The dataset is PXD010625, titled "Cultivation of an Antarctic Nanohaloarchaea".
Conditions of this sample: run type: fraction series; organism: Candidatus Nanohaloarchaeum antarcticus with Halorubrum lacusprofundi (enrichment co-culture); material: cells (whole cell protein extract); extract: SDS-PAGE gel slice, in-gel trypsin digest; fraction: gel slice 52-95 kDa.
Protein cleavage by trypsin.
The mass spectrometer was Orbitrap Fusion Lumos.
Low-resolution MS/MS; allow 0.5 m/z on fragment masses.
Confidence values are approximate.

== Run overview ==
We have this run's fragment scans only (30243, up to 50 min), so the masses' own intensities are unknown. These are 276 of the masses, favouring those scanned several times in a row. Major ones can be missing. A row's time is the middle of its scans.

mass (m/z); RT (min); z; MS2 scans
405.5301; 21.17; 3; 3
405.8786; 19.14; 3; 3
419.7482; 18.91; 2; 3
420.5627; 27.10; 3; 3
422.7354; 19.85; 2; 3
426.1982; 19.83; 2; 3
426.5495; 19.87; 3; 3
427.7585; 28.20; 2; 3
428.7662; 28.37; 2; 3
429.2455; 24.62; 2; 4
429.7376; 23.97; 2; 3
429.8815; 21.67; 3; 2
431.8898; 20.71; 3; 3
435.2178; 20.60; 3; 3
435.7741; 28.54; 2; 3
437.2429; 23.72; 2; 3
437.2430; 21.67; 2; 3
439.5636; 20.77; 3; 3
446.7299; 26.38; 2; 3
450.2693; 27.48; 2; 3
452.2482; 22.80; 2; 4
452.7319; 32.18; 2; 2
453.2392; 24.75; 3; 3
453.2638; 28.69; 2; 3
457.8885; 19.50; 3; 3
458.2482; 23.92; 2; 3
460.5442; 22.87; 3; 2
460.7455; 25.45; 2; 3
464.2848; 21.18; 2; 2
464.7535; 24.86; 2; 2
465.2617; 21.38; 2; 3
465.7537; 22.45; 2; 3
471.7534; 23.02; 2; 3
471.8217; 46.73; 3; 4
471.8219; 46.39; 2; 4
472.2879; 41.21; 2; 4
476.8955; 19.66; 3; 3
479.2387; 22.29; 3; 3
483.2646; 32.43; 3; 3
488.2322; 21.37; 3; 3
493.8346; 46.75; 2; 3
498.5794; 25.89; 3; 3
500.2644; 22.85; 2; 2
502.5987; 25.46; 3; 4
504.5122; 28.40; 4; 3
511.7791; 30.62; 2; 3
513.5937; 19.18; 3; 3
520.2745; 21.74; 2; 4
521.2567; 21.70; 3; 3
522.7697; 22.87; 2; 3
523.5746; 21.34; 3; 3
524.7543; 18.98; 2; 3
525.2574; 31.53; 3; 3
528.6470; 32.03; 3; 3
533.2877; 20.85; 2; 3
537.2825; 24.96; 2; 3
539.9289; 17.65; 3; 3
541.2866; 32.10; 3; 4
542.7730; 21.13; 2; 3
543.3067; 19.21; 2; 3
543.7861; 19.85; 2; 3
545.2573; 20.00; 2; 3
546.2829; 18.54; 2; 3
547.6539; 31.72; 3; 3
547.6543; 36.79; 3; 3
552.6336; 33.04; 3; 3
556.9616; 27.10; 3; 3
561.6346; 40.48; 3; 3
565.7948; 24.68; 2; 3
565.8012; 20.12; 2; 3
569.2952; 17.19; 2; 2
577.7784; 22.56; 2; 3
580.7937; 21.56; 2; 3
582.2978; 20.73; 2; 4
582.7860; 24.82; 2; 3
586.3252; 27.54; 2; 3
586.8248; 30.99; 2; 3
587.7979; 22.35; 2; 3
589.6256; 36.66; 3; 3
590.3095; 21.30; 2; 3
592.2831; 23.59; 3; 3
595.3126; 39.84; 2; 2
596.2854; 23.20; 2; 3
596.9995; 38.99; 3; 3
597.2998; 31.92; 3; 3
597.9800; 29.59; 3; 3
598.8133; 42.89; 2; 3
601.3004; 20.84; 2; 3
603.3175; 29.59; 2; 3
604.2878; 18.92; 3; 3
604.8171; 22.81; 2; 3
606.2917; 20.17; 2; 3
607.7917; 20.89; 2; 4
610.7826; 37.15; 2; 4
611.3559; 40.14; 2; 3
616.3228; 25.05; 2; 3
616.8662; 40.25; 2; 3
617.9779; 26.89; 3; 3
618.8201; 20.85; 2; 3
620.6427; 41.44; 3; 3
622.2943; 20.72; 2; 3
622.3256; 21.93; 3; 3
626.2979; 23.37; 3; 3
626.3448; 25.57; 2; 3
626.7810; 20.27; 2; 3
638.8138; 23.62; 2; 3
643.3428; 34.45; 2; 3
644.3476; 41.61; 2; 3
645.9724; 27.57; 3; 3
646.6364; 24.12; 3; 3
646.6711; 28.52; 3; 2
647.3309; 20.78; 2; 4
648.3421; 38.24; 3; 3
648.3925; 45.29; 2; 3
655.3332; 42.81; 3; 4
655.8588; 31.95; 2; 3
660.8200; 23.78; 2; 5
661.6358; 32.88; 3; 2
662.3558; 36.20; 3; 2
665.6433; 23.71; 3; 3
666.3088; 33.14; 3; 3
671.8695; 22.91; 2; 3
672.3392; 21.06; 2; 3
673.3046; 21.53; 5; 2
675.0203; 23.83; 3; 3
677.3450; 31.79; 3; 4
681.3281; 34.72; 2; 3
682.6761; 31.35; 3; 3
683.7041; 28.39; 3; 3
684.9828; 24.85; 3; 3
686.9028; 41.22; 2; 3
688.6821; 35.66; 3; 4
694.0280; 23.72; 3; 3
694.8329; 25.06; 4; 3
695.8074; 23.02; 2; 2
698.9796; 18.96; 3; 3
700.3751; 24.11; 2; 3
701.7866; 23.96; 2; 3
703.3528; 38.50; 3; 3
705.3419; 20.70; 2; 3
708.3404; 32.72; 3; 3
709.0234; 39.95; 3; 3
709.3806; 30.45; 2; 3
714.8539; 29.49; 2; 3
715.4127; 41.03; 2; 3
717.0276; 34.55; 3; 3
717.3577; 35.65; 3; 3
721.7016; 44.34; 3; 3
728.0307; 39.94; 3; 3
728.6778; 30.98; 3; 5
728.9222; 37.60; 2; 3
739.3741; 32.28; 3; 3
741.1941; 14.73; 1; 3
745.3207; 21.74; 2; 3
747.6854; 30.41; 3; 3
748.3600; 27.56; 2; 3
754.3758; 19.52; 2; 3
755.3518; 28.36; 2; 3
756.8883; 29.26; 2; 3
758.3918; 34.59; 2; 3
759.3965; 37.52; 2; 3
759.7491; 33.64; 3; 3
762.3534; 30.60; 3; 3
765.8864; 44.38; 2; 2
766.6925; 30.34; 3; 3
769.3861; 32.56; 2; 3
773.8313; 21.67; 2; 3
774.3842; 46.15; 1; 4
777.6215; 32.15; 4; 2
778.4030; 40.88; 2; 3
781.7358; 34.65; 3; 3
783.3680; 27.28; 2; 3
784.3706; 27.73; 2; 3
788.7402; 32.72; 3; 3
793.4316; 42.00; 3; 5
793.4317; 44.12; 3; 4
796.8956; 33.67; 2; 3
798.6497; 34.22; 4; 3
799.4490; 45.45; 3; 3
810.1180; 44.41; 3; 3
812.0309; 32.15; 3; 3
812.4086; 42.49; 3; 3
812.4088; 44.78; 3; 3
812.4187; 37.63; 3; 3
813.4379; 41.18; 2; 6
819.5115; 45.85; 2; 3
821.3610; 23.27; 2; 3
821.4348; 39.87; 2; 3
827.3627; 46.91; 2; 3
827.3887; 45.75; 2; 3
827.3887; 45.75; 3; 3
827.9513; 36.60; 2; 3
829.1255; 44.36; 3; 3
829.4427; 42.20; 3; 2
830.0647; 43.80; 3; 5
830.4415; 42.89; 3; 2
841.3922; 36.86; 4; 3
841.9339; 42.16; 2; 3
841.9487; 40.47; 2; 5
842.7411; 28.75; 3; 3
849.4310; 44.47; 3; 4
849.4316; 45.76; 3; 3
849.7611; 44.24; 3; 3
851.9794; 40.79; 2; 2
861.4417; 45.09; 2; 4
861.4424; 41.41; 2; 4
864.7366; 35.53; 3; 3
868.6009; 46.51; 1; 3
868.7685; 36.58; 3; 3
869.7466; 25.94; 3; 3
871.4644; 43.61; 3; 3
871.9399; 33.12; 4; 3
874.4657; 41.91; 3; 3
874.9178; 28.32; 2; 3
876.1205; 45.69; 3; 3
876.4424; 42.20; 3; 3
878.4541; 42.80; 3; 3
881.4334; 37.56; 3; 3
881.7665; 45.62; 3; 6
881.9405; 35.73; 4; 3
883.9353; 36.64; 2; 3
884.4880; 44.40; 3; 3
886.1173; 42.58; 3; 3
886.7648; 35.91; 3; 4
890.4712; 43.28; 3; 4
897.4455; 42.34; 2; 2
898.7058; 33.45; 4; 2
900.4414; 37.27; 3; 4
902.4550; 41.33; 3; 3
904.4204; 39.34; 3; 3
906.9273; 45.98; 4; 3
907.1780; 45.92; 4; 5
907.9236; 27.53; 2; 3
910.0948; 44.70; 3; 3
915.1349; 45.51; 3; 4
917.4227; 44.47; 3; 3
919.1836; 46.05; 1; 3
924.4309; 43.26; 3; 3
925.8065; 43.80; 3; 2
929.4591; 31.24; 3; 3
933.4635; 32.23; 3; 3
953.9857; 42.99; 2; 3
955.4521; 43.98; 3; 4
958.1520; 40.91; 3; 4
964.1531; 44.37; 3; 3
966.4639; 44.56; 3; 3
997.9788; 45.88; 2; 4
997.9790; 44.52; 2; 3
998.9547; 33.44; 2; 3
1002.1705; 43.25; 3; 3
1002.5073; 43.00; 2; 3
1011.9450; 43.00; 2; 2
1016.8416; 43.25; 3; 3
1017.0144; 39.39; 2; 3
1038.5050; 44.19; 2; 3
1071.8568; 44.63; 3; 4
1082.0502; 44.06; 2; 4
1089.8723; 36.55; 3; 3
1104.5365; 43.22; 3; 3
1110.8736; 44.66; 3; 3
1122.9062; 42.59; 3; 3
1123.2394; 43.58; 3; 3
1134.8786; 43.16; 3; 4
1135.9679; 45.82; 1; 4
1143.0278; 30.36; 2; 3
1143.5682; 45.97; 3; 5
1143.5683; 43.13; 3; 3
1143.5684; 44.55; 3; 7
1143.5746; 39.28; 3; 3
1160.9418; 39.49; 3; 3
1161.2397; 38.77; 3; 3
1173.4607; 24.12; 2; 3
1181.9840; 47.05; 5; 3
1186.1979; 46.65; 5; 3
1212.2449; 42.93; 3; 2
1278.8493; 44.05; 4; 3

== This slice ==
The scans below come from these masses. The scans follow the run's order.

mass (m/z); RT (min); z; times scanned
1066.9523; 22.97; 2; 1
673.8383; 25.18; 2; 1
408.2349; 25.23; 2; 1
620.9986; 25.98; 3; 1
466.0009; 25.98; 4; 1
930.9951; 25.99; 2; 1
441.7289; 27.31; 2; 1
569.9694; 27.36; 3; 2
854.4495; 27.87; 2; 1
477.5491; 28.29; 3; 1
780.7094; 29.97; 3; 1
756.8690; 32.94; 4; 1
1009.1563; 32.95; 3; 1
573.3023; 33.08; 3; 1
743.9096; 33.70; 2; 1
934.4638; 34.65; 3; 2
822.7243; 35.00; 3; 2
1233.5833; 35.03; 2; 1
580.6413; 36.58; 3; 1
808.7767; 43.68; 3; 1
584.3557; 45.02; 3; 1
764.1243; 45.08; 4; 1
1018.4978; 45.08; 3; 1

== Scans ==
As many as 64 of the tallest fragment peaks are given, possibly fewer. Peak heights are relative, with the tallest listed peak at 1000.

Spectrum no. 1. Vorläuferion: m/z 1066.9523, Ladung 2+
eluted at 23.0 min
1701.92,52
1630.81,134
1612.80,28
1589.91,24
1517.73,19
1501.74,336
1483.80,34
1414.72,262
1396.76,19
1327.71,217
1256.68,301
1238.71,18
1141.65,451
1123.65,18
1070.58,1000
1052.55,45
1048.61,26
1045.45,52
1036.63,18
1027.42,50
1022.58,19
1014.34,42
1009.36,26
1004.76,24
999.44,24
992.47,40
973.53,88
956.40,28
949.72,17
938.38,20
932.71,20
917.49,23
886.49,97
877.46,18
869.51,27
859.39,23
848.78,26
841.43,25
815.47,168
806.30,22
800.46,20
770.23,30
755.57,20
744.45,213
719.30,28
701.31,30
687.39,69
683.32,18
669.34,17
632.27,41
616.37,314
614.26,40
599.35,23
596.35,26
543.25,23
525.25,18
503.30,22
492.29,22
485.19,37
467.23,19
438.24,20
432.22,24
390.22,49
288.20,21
Shortlist:
- GDDGSAESSADAPSAAGAPESAGR (prob. 99%)
Labelled peaks: 288.20 b3 | 390.22 y4 | 432.22 b5 | 485.19 b6-H2O | 503.30 b6 | 599.35 y6-NH3 | 614.26 b7-H2O | 616.37 y6 | 632.27 b7 | 687.39 y7 | 701.31 b8-H2O | 719.30 b8 | 744.45 y8 | 806.30 b9 | 815.47 y9 | 859.39 b10-H2O | 869.51 y10-NH3 | 877.46 b10 | 886.49 y10 | 973.53 y11 | 992.47 b11 | 1045.45 b12-H2O | 1052.55 y12-H2O | 1070.58 y12 | 1123.65 y13-H2O | 1141.65 y13 | 1238.71 y14-H2O | 1256.68 y14 | 1327.71 y15 | 1396.76 y16-H2O | 1414.72 y16 | 1483.80 y17-H2O | 1501.74 y17 | 1517.73 b18 | 1612.80 y18-H2O | 1630.81 y18 | 1701.92 y19

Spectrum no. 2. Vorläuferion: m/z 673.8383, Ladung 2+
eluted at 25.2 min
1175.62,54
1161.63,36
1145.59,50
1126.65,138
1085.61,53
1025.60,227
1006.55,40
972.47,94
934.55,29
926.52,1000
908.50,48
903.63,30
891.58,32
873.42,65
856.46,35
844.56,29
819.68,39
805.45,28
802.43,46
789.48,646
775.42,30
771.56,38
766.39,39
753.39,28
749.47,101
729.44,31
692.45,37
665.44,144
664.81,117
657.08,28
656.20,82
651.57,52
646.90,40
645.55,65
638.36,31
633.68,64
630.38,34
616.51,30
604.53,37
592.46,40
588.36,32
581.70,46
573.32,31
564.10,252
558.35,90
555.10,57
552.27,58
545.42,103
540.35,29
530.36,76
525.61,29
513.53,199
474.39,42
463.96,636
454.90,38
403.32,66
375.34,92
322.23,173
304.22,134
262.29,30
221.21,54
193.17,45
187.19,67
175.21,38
Shortlist:
- GYTVHDEAVISR (prob. 99%)
Labelled peaks: 175.21 y1 | 193.17 a2 | 221.21 b2 | 262.29 y2 | 304.22 b3-H2O | 322.23 b3 | 375.34 y3 | 403.32 b4-H2O | 463.96 y8^2 | 474.39 y4 | 513.53 y9^2 | 530.36 a5 | 540.35 b5-H2O | 545.42 y5 | 558.35 b5 | 564.10 y10^2 | 664.81 prec-H2O^2 | 789.48 y7 | 802.43 b7 | 873.42 b8 | 908.50 y8-H2O | 926.52 y8 | 972.47 b9 | 1025.60 y9 | 1085.61 b10 | 1126.65 y10

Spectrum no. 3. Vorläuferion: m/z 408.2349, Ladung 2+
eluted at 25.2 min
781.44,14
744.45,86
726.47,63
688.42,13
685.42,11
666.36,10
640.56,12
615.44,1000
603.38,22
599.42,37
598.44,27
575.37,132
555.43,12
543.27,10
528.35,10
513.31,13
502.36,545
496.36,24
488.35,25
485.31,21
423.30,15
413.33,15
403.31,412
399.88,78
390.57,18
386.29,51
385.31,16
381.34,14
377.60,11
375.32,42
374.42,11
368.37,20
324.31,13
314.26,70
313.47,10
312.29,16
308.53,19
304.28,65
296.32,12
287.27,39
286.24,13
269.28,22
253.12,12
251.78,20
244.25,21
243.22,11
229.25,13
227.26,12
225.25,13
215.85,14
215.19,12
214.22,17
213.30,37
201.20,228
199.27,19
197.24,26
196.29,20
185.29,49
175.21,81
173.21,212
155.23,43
Shortlist:
- AELVVER (prob. 95%)
Labelled peaks: 173.21 a2 | 175.21 y1 | 201.20 b2 | 287.27 y2-NH3 | 304.28 y2 | 314.26 b3 | 386.29 y3-NH3 | 403.31 y3 | 485.31 y4-NH3 | 502.36 y4 | 598.44 y5-NH3 | 615.44 y5 | 726.47 y6-H2O | 744.45 y6

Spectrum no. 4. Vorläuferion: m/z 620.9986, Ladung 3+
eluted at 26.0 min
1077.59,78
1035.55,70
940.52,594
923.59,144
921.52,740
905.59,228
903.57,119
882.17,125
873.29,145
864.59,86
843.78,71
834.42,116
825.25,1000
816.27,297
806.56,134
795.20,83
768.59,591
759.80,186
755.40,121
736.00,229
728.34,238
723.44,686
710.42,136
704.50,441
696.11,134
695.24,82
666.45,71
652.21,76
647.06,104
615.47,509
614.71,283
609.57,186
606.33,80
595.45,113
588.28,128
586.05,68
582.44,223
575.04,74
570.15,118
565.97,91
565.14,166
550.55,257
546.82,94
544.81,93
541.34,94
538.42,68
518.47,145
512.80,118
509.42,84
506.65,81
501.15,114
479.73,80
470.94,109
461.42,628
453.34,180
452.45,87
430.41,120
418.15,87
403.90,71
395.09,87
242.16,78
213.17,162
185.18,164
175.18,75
Shortlist:
- VLLKDEGANPTGTFKDR (prob. 99%)
Labelled peaks: 175.18 y1 | 185.18 a2 | 213.17 b2 | 418.15 y3 | 461.42 y8^2 | 470.94 b9^2 | 509.42 y9-H2O^2 | 512.80 y14^3 | 518.47 y9^2 | 541.34 a5 | 550.55 y15^3 | 570.15 b11^2 | 582.44 y11^2 | 588.28 y16^3 | 647.06 y12^2 | 666.45 y5 | 704.50 y13^2 | 723.44 y6 | 755.40 b7 | 768.59 y14^2 | 825.25 y15^2 | 921.52 y8 | 940.52 b9 | 1035.55 y9

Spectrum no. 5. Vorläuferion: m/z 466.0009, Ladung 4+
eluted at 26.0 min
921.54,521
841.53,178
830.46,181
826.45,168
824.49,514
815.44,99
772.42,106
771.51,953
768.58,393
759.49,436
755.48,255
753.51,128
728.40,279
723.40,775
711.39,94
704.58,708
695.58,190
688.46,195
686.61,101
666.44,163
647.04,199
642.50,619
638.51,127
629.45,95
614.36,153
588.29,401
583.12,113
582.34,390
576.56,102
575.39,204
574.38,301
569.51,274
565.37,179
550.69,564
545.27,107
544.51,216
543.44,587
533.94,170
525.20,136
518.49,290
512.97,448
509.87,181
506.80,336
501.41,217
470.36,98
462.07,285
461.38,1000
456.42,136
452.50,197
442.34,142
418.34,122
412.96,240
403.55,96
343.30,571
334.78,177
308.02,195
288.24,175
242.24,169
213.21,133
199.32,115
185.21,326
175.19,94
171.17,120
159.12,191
Same neutral mass as scan 4, at another charge and at about the same time. Shared peaks include that scan's y9^2, y11^2, y12^2, y13^2, y14^2, y14^3, y15^3 and y16^3.
Shortlist:
- VLLKDEGANPTGTFKDR (prob. 99%)
Labelled peaks: 175.19 y1 | 185.21 a2 | 213.21 b2 | 412.96 y7^2 | 418.34 y3 | 461.38 y8^2 | 512.97 y14^3 | 518.49 y9^2 | 550.69 y15^3 | 565.37 y4 | 569.51 b5 | 582.34 y11^2 | 588.29 y16^3 | 647.04 y12^2 | 666.44 y5 | 704.58 y13^2 | 723.40 y6 | 755.48 b7 | 768.58 y14^2 | 824.49 y7 | 826.45 b8 | 921.54 y8

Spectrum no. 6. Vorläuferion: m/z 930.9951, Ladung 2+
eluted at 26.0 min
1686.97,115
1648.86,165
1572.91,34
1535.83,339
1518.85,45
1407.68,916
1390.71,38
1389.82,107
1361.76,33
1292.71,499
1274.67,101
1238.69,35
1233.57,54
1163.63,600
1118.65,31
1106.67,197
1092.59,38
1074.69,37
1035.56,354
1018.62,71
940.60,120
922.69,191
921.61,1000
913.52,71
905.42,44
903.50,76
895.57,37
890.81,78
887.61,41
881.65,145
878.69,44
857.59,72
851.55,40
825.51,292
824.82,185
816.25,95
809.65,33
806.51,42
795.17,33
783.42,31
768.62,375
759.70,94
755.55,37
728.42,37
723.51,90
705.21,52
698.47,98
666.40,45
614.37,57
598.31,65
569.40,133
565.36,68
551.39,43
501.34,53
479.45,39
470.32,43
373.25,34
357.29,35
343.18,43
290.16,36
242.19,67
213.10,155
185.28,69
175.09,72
The same neutral mass as scan 5, at another charge and at about the same time. The peaks in common include scan 5's b5, b7, y1, y4, y5, y6, y8 and y14^2.
Shortlist:
- VLLKDEGANPTGTFKDR (prob. 99%)
Labelled peaks: 175.09 y1 | 185.28 a2 | 213.10 b2 | 290.16 y2 | 551.39 b5-H2O | 565.36 y4 | 569.40 b5 | 666.40 y5 | 698.47 b6 | 723.51 y6 | 755.55 b7 | 759.70 y14-H2O^2 | 768.62 y14^2 | 806.51 y7-H2O | 809.65 b8-NH3 | 816.25 y15-H2O^2 | 824.82 y15^2 | 881.65 y16^2 | 903.50 y8-H2O | 921.61 y8 | 922.69 y8 isotope | 940.60 b9 | 1018.62 y9-NH3 | 1035.56 y9 | 1106.67 y10 | 1163.63 y11 | 1274.67 y12-H2O | 1292.71 y12 | 1407.68 y13 | 1518.85 y14-NH3 | 1535.83 y14 | 1648.86 y15 | 1686.97 b16

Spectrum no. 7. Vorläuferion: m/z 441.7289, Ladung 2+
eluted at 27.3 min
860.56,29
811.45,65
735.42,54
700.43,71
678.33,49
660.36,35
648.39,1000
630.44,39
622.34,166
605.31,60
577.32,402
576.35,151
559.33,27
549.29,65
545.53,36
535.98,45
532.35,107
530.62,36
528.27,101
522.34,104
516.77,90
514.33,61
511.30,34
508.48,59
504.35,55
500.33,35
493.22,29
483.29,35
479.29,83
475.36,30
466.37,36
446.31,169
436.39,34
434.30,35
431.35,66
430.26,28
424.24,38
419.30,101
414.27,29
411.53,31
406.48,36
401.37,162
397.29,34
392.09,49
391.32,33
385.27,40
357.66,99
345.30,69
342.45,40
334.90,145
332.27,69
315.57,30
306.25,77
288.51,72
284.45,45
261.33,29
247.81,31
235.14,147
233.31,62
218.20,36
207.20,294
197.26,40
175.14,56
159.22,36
Shortlist:
- AYAMTGLR (prob. 99%)
Labelled peaks: 175.14 y1 | 207.20 a2 | 235.14 b2 | 306.25 b3 | 345.30 y3 | 419.30 b4-H2O | 446.31 y4 | 559.33 y5-H2O | 577.32 y5 | 630.44 y6-H2O | 648.39 y6 | 811.45 y7

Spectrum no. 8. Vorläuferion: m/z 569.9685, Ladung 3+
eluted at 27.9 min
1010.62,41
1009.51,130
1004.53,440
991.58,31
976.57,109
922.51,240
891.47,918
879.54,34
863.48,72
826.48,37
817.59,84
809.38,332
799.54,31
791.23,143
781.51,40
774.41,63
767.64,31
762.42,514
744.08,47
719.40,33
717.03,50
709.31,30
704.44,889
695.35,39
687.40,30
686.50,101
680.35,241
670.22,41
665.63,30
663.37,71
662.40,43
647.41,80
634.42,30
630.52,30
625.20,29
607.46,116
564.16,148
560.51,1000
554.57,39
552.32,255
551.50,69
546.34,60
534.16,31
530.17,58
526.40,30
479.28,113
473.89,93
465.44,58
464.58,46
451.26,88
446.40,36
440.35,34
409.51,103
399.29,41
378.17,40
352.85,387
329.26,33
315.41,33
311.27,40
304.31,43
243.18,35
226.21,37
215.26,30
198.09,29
Shortlist:
- RIEFTDELPKTSSGK (prob. 99%)
Labelled peaks: 352.85 y7^2 | 378.17 y4 | 399.29 b3 | 409.51 y8^2 | 446.40 b7^2 | 473.89 y9^2 | 479.28 y5 | 546.34 b4 | 551.50 b9^2 | 564.16 prec-H2O^3 | 607.46 y6 | 647.41 b5 | 704.44 y7 | 762.42 b6 | 781.51 b14^2 | 799.54 y8-H2O | 817.59 y8 | 891.47 b7 | 976.57 a8 | 1004.53 b8

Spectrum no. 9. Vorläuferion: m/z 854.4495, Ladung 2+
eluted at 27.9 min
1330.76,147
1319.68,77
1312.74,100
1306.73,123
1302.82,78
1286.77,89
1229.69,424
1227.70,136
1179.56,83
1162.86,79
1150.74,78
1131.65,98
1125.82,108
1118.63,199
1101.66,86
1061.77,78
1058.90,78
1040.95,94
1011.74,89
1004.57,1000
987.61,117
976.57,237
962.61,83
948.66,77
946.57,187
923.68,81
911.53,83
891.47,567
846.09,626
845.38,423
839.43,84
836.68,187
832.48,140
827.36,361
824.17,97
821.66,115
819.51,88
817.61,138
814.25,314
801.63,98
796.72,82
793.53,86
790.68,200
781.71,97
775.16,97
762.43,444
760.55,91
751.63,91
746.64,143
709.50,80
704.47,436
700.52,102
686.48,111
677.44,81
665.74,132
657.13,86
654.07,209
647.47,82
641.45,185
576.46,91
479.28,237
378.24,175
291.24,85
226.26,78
Same neutral mass as scan 8, in a different charge state and at about the same time. Recurring here: that scan's b5, b6, b7, b8, y4, y5, y7 and y8.
Shortlist:
- RIEFTDELPKTSSGK (prob. 99%)
Labelled peaks: 291.24 y3 | 378.24 y4 | 479.28 y5 | 647.47 b5 | 686.48 y7-H2O | 704.47 y7 | 709.50 b12^2 | 762.43 b6 | 817.61 y8 | 845.38 prec-H2O^2 | 891.47 b7 | 946.57 y9 | 976.57 a8 | 987.61 b8-NH3 | 1004.57 b8 | 1061.77 y10 | 1101.66 b9 | 1229.69 b10 | 1302.82 a11 | 1312.74 b11-H2O | 1330.76 b11

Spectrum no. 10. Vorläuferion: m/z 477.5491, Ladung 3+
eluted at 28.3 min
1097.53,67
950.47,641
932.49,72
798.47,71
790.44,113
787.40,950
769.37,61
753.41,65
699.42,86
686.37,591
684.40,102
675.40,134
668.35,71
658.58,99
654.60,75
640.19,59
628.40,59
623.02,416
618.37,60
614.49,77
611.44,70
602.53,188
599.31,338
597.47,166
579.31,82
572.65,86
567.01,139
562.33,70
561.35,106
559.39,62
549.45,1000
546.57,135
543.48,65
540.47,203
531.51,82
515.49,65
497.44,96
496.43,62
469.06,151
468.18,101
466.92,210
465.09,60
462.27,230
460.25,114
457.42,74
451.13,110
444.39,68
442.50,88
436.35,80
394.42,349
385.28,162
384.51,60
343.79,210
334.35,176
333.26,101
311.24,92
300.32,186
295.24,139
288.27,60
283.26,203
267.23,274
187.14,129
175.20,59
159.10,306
Shortlist:
- DAFFYTSHESAR (prob. 99%)
Labelled peaks: 159.10 a2 | 175.20 y1 | 187.14 b2 | 300.32 y5^2 | 333.26 y3 | 343.79 y6^2 | 385.28 y7-H2O^2 | 394.42 y7^2 | 462.27 y4 | 466.92 y8-H2O^2 | 549.45 y9^2 | 599.31 y5 | 623.02 y10^2 | 658.58 y11^2 | 668.35 y6-H2O | 686.37 y6 | 769.37 y7-H2O | 787.40 y7 | 932.49 y8-H2O | 950.47 y8 | 1097.53 y9

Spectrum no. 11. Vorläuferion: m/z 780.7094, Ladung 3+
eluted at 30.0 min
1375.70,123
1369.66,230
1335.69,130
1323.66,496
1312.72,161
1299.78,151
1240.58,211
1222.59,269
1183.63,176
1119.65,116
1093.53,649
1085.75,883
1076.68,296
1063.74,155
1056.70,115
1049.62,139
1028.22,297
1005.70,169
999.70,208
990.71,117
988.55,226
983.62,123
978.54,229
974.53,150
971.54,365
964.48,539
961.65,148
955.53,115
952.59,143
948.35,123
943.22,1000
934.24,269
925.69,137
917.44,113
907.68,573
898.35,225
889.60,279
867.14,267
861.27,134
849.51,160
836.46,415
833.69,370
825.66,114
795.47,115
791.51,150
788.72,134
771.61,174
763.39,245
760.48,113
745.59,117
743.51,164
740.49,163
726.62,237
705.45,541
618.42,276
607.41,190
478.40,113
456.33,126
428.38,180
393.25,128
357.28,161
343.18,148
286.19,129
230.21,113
Shortlist:
- AVDGIAFNTKTEEGAMSGSEAVR (prob. 99%)
Labelled peaks: 286.19 b3 | 343.18 b4 | 456.33 b5 | 618.42 y6 | 705.45 y7 | 726.62 y14^2 | 760.48 a8 | 833.69 y16^2 | 836.46 y8 | 889.60 b9 | 907.68 y17^2 | 934.24 b19^2 or y18-H2O^2 | 943.22 y18^2 | 964.48 y10 | 999.70 y19^2 | 1028.22 y20^2 | 1085.75 y21^2 | 1093.53 y11 | 1222.59 y12 | 1323.66 y13

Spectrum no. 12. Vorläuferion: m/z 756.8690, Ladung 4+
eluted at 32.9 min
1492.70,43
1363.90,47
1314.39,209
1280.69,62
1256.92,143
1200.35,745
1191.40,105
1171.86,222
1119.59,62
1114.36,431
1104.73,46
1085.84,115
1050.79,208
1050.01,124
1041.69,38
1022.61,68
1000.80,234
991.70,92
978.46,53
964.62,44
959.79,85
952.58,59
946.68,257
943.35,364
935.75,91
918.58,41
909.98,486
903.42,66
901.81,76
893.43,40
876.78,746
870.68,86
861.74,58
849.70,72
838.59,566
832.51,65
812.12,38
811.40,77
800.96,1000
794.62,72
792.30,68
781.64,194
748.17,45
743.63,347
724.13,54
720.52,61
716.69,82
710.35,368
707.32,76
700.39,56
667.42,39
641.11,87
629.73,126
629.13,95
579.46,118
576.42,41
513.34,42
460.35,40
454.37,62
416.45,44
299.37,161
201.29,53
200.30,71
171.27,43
Shortlist:
- VAQVDLGDGAVDYRGIDEEDAEKYIGAR (prob. 99%)
Labelled peaks: 171.27 b2 | 299.37 b3 | 416.45 y4 | 454.37 y8^2 | 513.34 b5 | 576.42 y10^2 | 579.46 y5 | 629.13 y16^3 | 641.11 y11^2 | 667.42 y17^3 | 707.32 y6 | 724.13 y19^3 | 781.64 y21^3 | 861.74 y15^2 | 870.68 b24^3 or y24-H2O^3 | 876.78 y24^3 | 943.35 y16^2 | 991.70 y17-H2O^2 | 1000.80 y17^2 | 1022.61 y9 | 1050.01 y18^2 | 1085.84 y19^2 | 1114.36 y20^2 | 1171.86 y21^2 | 1191.40 y22-H2O^2 or y22-NH3^2 | 1200.35 y22^2 | 1256.92 y23^2 | 1280.69 y11 | 1314.39 y24^2 | 1363.90 y25^2

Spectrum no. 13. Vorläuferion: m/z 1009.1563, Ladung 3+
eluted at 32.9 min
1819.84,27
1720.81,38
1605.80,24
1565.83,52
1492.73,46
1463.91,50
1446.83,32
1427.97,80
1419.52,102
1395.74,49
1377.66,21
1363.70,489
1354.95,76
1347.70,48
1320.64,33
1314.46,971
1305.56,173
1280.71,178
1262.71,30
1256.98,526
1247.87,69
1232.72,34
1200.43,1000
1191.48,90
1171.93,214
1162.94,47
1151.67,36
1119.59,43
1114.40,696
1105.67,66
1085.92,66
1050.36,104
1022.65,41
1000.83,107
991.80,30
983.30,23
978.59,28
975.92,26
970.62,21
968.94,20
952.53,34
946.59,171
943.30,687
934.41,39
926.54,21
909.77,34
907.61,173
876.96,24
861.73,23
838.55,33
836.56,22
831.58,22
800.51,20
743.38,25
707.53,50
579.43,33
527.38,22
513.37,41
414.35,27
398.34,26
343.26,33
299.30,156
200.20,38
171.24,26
Shortlist:
- VAQVDLGDGAVDYRGIDEEDAEKYIGAR picked at isotope +1 (prob. 99%)
Labelled peaks: 171.24 b2 | 299.30 b3 | 513.37 b5 | 579.43 y5 | 707.53 y6 | 836.56 y7 | 861.73 y15^2 | 907.61 y8 | 926.54 b10 | 943.30 y16^2 | 946.59 y26-H2O^3 or y26-NH3^3 | 1000.83 y17^2 | 1022.65 y9 | 1050.36 y18^2 | 1114.40 y20^2 | 1151.67 y10 | 1171.93 y21^2 | 1191.48 y22-H2O^2 or y22-NH3^2 | 1200.43 y22^2 | 1247.87 y23-H2O^2 | 1256.98 y23^2 | 1262.71 y11-H2O | 1280.71 y11 | 1305.56 b24^2 or y24-H2O^2 | 1314.46 y24^2 | 1363.70 y25^2 | 1377.66 y12-H2O | 1395.74 y12 | 1419.52 y26-NH3^2 | 1427.97 y26^2 | 1565.83 y14

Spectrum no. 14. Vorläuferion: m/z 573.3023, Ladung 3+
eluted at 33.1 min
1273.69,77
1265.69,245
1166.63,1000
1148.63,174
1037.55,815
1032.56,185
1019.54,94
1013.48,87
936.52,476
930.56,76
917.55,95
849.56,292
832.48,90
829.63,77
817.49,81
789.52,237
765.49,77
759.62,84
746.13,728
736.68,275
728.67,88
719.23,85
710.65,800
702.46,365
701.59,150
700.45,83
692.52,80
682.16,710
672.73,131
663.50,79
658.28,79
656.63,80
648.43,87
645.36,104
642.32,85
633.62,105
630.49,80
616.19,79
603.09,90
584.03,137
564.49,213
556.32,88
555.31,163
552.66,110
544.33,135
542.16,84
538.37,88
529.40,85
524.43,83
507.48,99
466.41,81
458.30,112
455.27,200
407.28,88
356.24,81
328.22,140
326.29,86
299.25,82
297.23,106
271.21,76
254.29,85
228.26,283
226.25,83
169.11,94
Shortlist:
- GGIAGPVETSFGTHFIK (prob. 99%)
Labelled peaks: 228.26 b3 | 271.21 a4 | 299.25 b4 | 328.22 a5 | 356.24 b5 | 407.28 y3 | 455.27 y12^3 | 544.33 y4 | 584.03 y10^2 | 633.62 y11^2 | 645.36 y5 | 656.63 b14^2 | 663.50 b8-H2O | 682.16 y12^2 | 701.59 y13-H2O^2 | 702.46 y6 | 710.65 y13^2 | 746.13 y14^2 | 832.48 y7-NH3 | 849.56 y7 | 936.52 y8 | 1019.54 y9-H2O | 1037.55 y9 | 1148.63 y10-H2O | 1166.63 y10 | 1265.69 y11

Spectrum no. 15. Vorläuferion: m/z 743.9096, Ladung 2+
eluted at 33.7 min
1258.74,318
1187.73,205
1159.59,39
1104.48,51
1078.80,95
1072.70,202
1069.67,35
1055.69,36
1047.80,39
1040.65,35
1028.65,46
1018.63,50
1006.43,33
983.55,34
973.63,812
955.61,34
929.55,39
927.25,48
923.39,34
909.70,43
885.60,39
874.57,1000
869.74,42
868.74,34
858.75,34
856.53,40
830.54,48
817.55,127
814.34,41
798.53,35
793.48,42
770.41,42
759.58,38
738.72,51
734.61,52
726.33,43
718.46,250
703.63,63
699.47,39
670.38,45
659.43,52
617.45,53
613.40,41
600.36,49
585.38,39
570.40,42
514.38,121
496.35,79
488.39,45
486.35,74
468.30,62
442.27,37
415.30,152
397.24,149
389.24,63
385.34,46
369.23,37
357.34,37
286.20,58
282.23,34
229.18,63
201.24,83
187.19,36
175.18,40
Shortlist:
- EVADVVGVTEVTIR (prob. 99%)
Labelled peaks: 175.18 y1 | 201.24 a2 | 229.18 b2 | 282.23 b3-H2O | 389.24 y3 | 397.24 b4-H2O | 415.30 b4 | 486.35 a5 | 488.39 y4 | 496.35 b5-H2O | 514.38 b5 | 585.38 a6 | 600.36 y5-NH3 | 613.40 b6 | 617.45 y5 | 670.38 b7 | 718.46 y6 | 817.55 y7 | 856.53 y8-H2O | 874.57 y8 | 955.61 y9-H2O | 973.63 y9 | 1055.69 y10-NH3 | 1072.70 y10 | 1187.73 y11 | 1258.74 y12

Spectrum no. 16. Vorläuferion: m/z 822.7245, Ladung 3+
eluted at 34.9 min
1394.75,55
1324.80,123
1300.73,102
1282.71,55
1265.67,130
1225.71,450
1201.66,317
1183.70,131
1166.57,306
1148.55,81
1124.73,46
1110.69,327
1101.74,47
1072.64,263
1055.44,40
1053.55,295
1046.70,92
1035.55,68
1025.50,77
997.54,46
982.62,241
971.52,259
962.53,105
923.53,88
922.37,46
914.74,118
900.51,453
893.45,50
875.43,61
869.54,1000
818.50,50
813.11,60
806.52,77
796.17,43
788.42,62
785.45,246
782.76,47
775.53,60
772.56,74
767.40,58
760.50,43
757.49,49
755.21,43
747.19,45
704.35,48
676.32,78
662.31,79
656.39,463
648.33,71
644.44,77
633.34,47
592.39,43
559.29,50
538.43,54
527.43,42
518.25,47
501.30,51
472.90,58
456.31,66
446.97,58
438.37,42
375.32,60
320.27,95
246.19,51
Shortlist:
- FPQQFGTSC(+57.02)LVETADEPAIEAR (prob. 99%)
Labelled peaks: 246.19 y2 | 375.32 y3 | 501.30 b4 | 559.29 y5 | 592.39 y11-H2O^2 | 633.34 b11^2 | 648.33 b5 | 656.39 y6 | 767.40 y7-H2O | 785.45 y7 | 788.42 b7-H2O | 806.52 b7 | 875.43 b8-H2O | 893.45 b8 | 900.51 y8 | 971.52 y9 | 1025.50 a9 | 1035.55 b9-H2O | 1046.70 b19^2 | 1053.55 b9 | 1072.64 y10 | 1148.55 b10-H2O | 1166.57 b10 | 1183.70 y11-H2O | 1201.66 y11 | 1265.67 b11 | 1282.71 y12-H2O | 1300.73 y12 | 1394.75 b12

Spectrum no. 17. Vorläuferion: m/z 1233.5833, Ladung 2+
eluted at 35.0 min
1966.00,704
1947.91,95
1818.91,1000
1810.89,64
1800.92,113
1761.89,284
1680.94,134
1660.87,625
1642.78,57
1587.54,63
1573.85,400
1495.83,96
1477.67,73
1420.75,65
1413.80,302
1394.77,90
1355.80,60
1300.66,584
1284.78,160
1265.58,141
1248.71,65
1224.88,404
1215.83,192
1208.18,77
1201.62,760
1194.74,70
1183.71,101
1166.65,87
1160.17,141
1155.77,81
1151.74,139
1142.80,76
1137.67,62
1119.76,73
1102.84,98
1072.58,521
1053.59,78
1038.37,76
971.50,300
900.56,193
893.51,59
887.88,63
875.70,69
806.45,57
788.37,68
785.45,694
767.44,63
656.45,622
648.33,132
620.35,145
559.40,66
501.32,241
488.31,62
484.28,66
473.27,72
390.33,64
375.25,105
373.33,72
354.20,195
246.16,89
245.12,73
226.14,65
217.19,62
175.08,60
Same neutral mass as scan 16, at another charge and at about the same time. Recurring here: that scan's y5, y6, y7, y8, y9, y10, y11 and y12.
Shortlist:
- FPQQFGTSC(+57.02)LVETADEPAIEAR (prob. 99%)
Labelled peaks: 175.08 y1 | 217.19 a2 | 245.12 b2 | 246.16 y2 | 373.33 b3 | 375.25 y3 | 473.27 a4 | 484.28 b4-NH3 | 488.31 y4 | 501.32 b4 | 559.40 y5 | 620.35 a5 | 648.33 b5 | 656.45 y6 | 767.44 y7-H2O | 785.45 y7 | 788.37 b7-H2O | 806.45 b7 | 893.51 b8 | 900.56 y8 | 971.50 y9 | 1053.59 b9 | 1072.58 y10 | 1102.84 y20-H2O^2 | 1160.17 y21^2 | 1166.65 b10 | 1183.71 y11-H2O | 1201.62 y11 | 1224.88 prec-H2O^2 | 1248.71 b11-NH3 | 1265.58 b11 | 1300.66 y12 | 1394.77 b12 | 1413.80 y13 | 1477.67 b13-H2O | 1495.83 b13 | 1573.85 y14 | 1642.78 y15-H2O | 1660.87 y15 | 1761.89 y16 | 1800.92 y17-H2O | 1810.89 b16 | 1818.91 y17 | 1947.91 y18-H2O | 1966.00 y18

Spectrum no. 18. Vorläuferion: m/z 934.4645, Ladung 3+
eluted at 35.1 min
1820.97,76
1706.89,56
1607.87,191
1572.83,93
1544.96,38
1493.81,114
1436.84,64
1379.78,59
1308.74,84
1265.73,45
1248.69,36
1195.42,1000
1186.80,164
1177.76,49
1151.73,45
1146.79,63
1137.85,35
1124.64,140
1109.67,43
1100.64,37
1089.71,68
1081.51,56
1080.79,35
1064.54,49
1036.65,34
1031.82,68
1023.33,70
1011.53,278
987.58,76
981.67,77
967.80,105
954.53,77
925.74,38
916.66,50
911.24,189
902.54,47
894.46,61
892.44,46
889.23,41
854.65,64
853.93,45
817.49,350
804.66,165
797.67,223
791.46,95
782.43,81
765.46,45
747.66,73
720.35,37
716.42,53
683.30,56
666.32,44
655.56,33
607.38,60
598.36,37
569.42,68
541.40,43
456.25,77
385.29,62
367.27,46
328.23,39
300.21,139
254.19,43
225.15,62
Shortlist:
- ELGIPDDQLNVNGGAIAIGHPLGC(+57.02)SGAR (prob. 90%)
Labelled peaks: 225.15 b2-H2O | 300.21 b3 | 385.29 a4 | 720.35 y7 | 791.46 y24-H2O^3 or y24-NH3^3 | 804.66 y17^2 | 817.49 y8 | 911.24 y19^2 | 954.53 y9 | 967.80 y20^2 | 981.67 b9 | 1011.53 y10 | 1031.82 y21^2 | 1124.64 y11 | 1146.79 y23^2 | 1186.80 y24-NH3^2 | 1195.42 y24^2 | 1308.74 y13 or b12 | 1379.78 y14 | 1436.84 y15 | 1493.81 y16 or b15 | 1607.87 y17 | 1706.89 y18 | 1820.97 y19

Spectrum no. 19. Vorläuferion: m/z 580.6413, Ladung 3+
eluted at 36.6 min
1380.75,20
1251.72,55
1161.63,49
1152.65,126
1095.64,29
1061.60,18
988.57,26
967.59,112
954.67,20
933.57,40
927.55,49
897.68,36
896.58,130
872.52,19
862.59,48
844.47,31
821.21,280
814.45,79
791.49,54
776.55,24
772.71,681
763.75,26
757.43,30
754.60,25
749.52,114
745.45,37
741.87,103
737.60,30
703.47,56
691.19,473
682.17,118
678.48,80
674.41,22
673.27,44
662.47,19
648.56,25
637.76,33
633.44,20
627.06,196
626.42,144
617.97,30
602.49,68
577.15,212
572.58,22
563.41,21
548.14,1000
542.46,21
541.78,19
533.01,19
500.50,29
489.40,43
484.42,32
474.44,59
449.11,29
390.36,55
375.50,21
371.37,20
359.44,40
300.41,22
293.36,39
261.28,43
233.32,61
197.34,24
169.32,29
Shortlist:
- VPYEVGQAFFKDLAR (prob. 99%)
Labelled peaks: 197.34 b2 | 359.44 y3 | 474.44 y4 | 484.42 y8^2 | 489.40 b4 | 577.15 y10^2 | 602.49 y5 | 626.42 y11^2 | 691.19 y12^2 | 749.52 y6 | 772.71 y13^2 | 821.21 y14^2 | 844.47 b8 | 896.58 y7 | 897.68 y7 isotope | 967.59 y8 | 1095.64 y9 | 1152.65 y10 | 1251.72 y11 | 1380.75 y12

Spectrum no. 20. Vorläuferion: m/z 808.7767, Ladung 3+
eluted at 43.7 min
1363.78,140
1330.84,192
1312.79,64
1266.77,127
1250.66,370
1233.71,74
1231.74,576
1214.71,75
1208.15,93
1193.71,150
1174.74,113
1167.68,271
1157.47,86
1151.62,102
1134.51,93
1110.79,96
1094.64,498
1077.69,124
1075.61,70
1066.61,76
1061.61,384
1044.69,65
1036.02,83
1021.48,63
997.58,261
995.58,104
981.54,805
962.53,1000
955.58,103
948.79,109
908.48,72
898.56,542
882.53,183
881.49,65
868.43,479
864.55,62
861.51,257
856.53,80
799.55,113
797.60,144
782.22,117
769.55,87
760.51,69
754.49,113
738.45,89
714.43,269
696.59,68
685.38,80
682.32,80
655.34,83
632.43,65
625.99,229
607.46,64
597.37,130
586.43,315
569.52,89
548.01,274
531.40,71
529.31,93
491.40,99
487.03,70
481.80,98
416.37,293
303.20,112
Shortlist:
- VPVVDDENLLVGLVTM(+15.99)QGILQR (prob. 99%)
Labelled peaks: 303.20 y2 | 416.37 y3 | 481.80 y8^2 | 491.40 b9^2 | 529.31 y4 | 531.40 y9^2 | 548.01 b10^2 | 586.43 y5 | 597.37 b11^2 or a6 | 625.99 b12^2 | 682.32 b13^2 | 696.59 y6-H2O | 714.43 y6 | 754.49 b7 | 861.51 y7 | 868.43 b8 | 948.79 b18^2 | 962.53 y8 | 981.54 b9 | 1044.69 y9-NH3 | 1061.61 y9 | 1066.61 a10 | 1077.69 b10-NH3 | 1094.64 b10 | 1174.74 y10 | 1193.71 b11 | 1214.71 y11-NH3 | 1231.74 y11 | 1233.71 b12-NH3 | 1250.66 b12 | 1312.79 y12-H2O | 1330.84 y12 | 1363.78 b13

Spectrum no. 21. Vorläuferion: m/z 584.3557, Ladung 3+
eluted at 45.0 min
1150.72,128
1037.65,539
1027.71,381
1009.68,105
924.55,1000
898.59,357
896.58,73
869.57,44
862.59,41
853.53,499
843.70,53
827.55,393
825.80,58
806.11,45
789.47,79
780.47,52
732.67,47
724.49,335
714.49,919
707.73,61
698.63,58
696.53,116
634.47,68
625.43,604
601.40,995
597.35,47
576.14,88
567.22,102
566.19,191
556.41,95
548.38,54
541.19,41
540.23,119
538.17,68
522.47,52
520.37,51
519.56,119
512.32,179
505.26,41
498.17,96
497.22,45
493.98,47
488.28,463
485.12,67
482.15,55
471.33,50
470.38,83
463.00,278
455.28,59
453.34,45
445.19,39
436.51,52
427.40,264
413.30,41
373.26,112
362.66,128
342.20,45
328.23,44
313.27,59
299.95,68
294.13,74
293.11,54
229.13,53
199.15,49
Shortlist:
- RGQIGLVEALLLDVVR (prob. 99%)
Labelled peaks: 313.27 b6^2 | 342.20 b3 | 362.66 b7^2 | 373.26 y3 | 427.40 b8^2 | 455.28 b4 | 463.00 b9^2 | 470.38 y4-H2O | 488.28 y4 | 512.32 b5 | 519.56 b10^2 | 576.14 b11^2 | 601.40 y5 | 625.43 b6 | 714.49 y6 | 724.49 b7 | 827.55 y7 | 853.53 b8 | 898.59 y8 | 924.55 b9 | 1009.68 a10 or y9-H2O | 1027.71 y9 | 1037.65 b10 | 1150.72 b11

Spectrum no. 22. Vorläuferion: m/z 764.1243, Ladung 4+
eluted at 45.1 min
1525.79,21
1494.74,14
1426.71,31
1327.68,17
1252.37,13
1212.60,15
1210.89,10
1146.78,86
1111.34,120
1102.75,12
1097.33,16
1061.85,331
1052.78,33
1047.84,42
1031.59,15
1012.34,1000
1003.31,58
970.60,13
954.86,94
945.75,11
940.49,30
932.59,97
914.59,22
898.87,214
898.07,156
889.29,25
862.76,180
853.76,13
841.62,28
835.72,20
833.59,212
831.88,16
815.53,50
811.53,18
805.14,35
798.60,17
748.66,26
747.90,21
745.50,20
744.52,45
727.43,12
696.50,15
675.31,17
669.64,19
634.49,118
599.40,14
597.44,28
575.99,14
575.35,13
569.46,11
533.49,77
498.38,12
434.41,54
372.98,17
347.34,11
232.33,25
Shortlist:
- GSTDHVVDELERGVNDALDVVAQTVSDGR (prob. 99%)
Labelled peaks: 232.33 y2 | 347.34 y3 | 434.41 y4 | 498.38 b5 | 533.49 y5 | 597.44 b6 | 634.49 y6 | 696.50 b7 | 744.52 y7-H2O | 805.14 b15^2 | 811.53 b8 | 815.53 y8-H2O | 833.59 y8 | 862.76 b16^2 | 889.29 b17-H2O^2 | 898.07 b17^2 | 898.87 y25^3 | 914.59 y9-H2O | 932.59 y9 | 940.49 b9 | 954.86 b18^2 | 1003.31 b19-H2O^2 | 1012.34 b19^2 | 1052.78 b20-H2O^2 | 1061.85 b20^2 | 1111.34 b21^2 | 1146.78 y11

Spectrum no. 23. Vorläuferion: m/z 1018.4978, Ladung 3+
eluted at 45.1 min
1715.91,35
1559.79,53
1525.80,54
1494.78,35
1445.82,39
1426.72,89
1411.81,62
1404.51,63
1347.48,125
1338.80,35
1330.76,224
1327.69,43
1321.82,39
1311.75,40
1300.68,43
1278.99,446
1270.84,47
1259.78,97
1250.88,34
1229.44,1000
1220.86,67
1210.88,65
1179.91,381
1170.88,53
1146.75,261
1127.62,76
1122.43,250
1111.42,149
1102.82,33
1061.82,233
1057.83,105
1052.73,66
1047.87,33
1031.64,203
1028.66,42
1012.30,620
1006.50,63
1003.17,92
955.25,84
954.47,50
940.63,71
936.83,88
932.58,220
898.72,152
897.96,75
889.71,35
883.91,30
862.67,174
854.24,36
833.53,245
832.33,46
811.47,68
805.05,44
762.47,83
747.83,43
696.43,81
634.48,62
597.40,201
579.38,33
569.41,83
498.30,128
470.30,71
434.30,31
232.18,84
Same neutral mass as scan 22, in a different charge state and at about the same time. The peaks in common include that scan's b19^2, b20^2, b21^2, y2, y4, y6, y8 and y9.
Shortlist:
- GSTDHVVDELERGVNDALDVVAQTVSDGR (prob. 99%)
Labelled peaks: 232.18 y2 | 434.30 y4 | 470.30 a5 | 498.30 b5 | 569.41 a6 | 579.38 b6-H2O | 597.40 b6 | 634.48 y6 | 696.43 b7 | 762.47 y7 | 805.05 b15^2 | 811.47 b8 | 833.53 y8 | 862.67 b16^2 | 897.96 b17^2 | 932.58 y9 | 936.83 y18^2 | 940.63 b9 | 954.47 b18^2 | 1003.17 b19-H2O^2 | 1012.30 b19^2 | 1031.64 y10 | 1052.73 b20-H2O^2 | 1057.83 y20^2 | 1061.82 b20^2 | 1111.42 b21^2 | 1122.43 y21^2 | 1146.75 y11 or b22^2 | 1179.91 y22^2 | 1210.88 b23^2 | 1229.44 y23^2 | 1259.78 y12 | 1278.99 y24^2 | 1330.76 y13 | 1347.48 y25^2 | 1411.81 b27^2 | 1445.82 y14 | 1494.78 b14 | 1559.79 y15 | 1715.91 y17

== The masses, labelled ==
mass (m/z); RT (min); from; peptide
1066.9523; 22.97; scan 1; GDDGSAESSADAPSAAGAPESAGR
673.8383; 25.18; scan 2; GYTVHDEAVISR
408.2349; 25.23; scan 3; AELVVER
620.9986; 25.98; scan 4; VLLKDEGANPTGTFKDR
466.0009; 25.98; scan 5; VLLKDEGANPTGTFKDR
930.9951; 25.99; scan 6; VLLKDEGANPTGTFKDR
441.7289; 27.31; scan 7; AYAMTGLR
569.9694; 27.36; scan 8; RIEFTDELPKTSSGK
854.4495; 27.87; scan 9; RIEFTDELPKTSSGK
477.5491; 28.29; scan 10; DAFFYTSHESAR
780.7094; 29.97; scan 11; AVDGIAFNTKTEEGAMSGSEAVR
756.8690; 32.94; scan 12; VAQVDLGDGAVDYRGIDEEDAEKYIGAR
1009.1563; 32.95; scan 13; VAQVDLGDGAVDYRGIDEEDAEKYIGAR picked at isotope +1
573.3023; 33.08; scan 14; GGIAGPVETSFGTHFIK
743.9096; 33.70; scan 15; EVADVVGVTEVTIR
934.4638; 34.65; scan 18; ELGIPDDQLNVNGGAIAIGHPLGC(+57.02)SGAR
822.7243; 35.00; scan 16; FPQQFGTSC(+57.02)LVETADEPAIEAR
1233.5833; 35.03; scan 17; FPQQFGTSC(+57.02)LVETADEPAIEAR
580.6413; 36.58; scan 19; VPYEVGQAFFKDLAR
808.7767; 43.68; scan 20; VPVVDDENLLVGLVTM(+15.99)QGILQR
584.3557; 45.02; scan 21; RGQIGLVEALLLDVVR
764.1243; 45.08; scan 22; GSTDHVVDELERGVNDALDVVAQTVSDGR
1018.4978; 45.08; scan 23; GSTDHVVDELERGVNDALDVVAQTVSDGR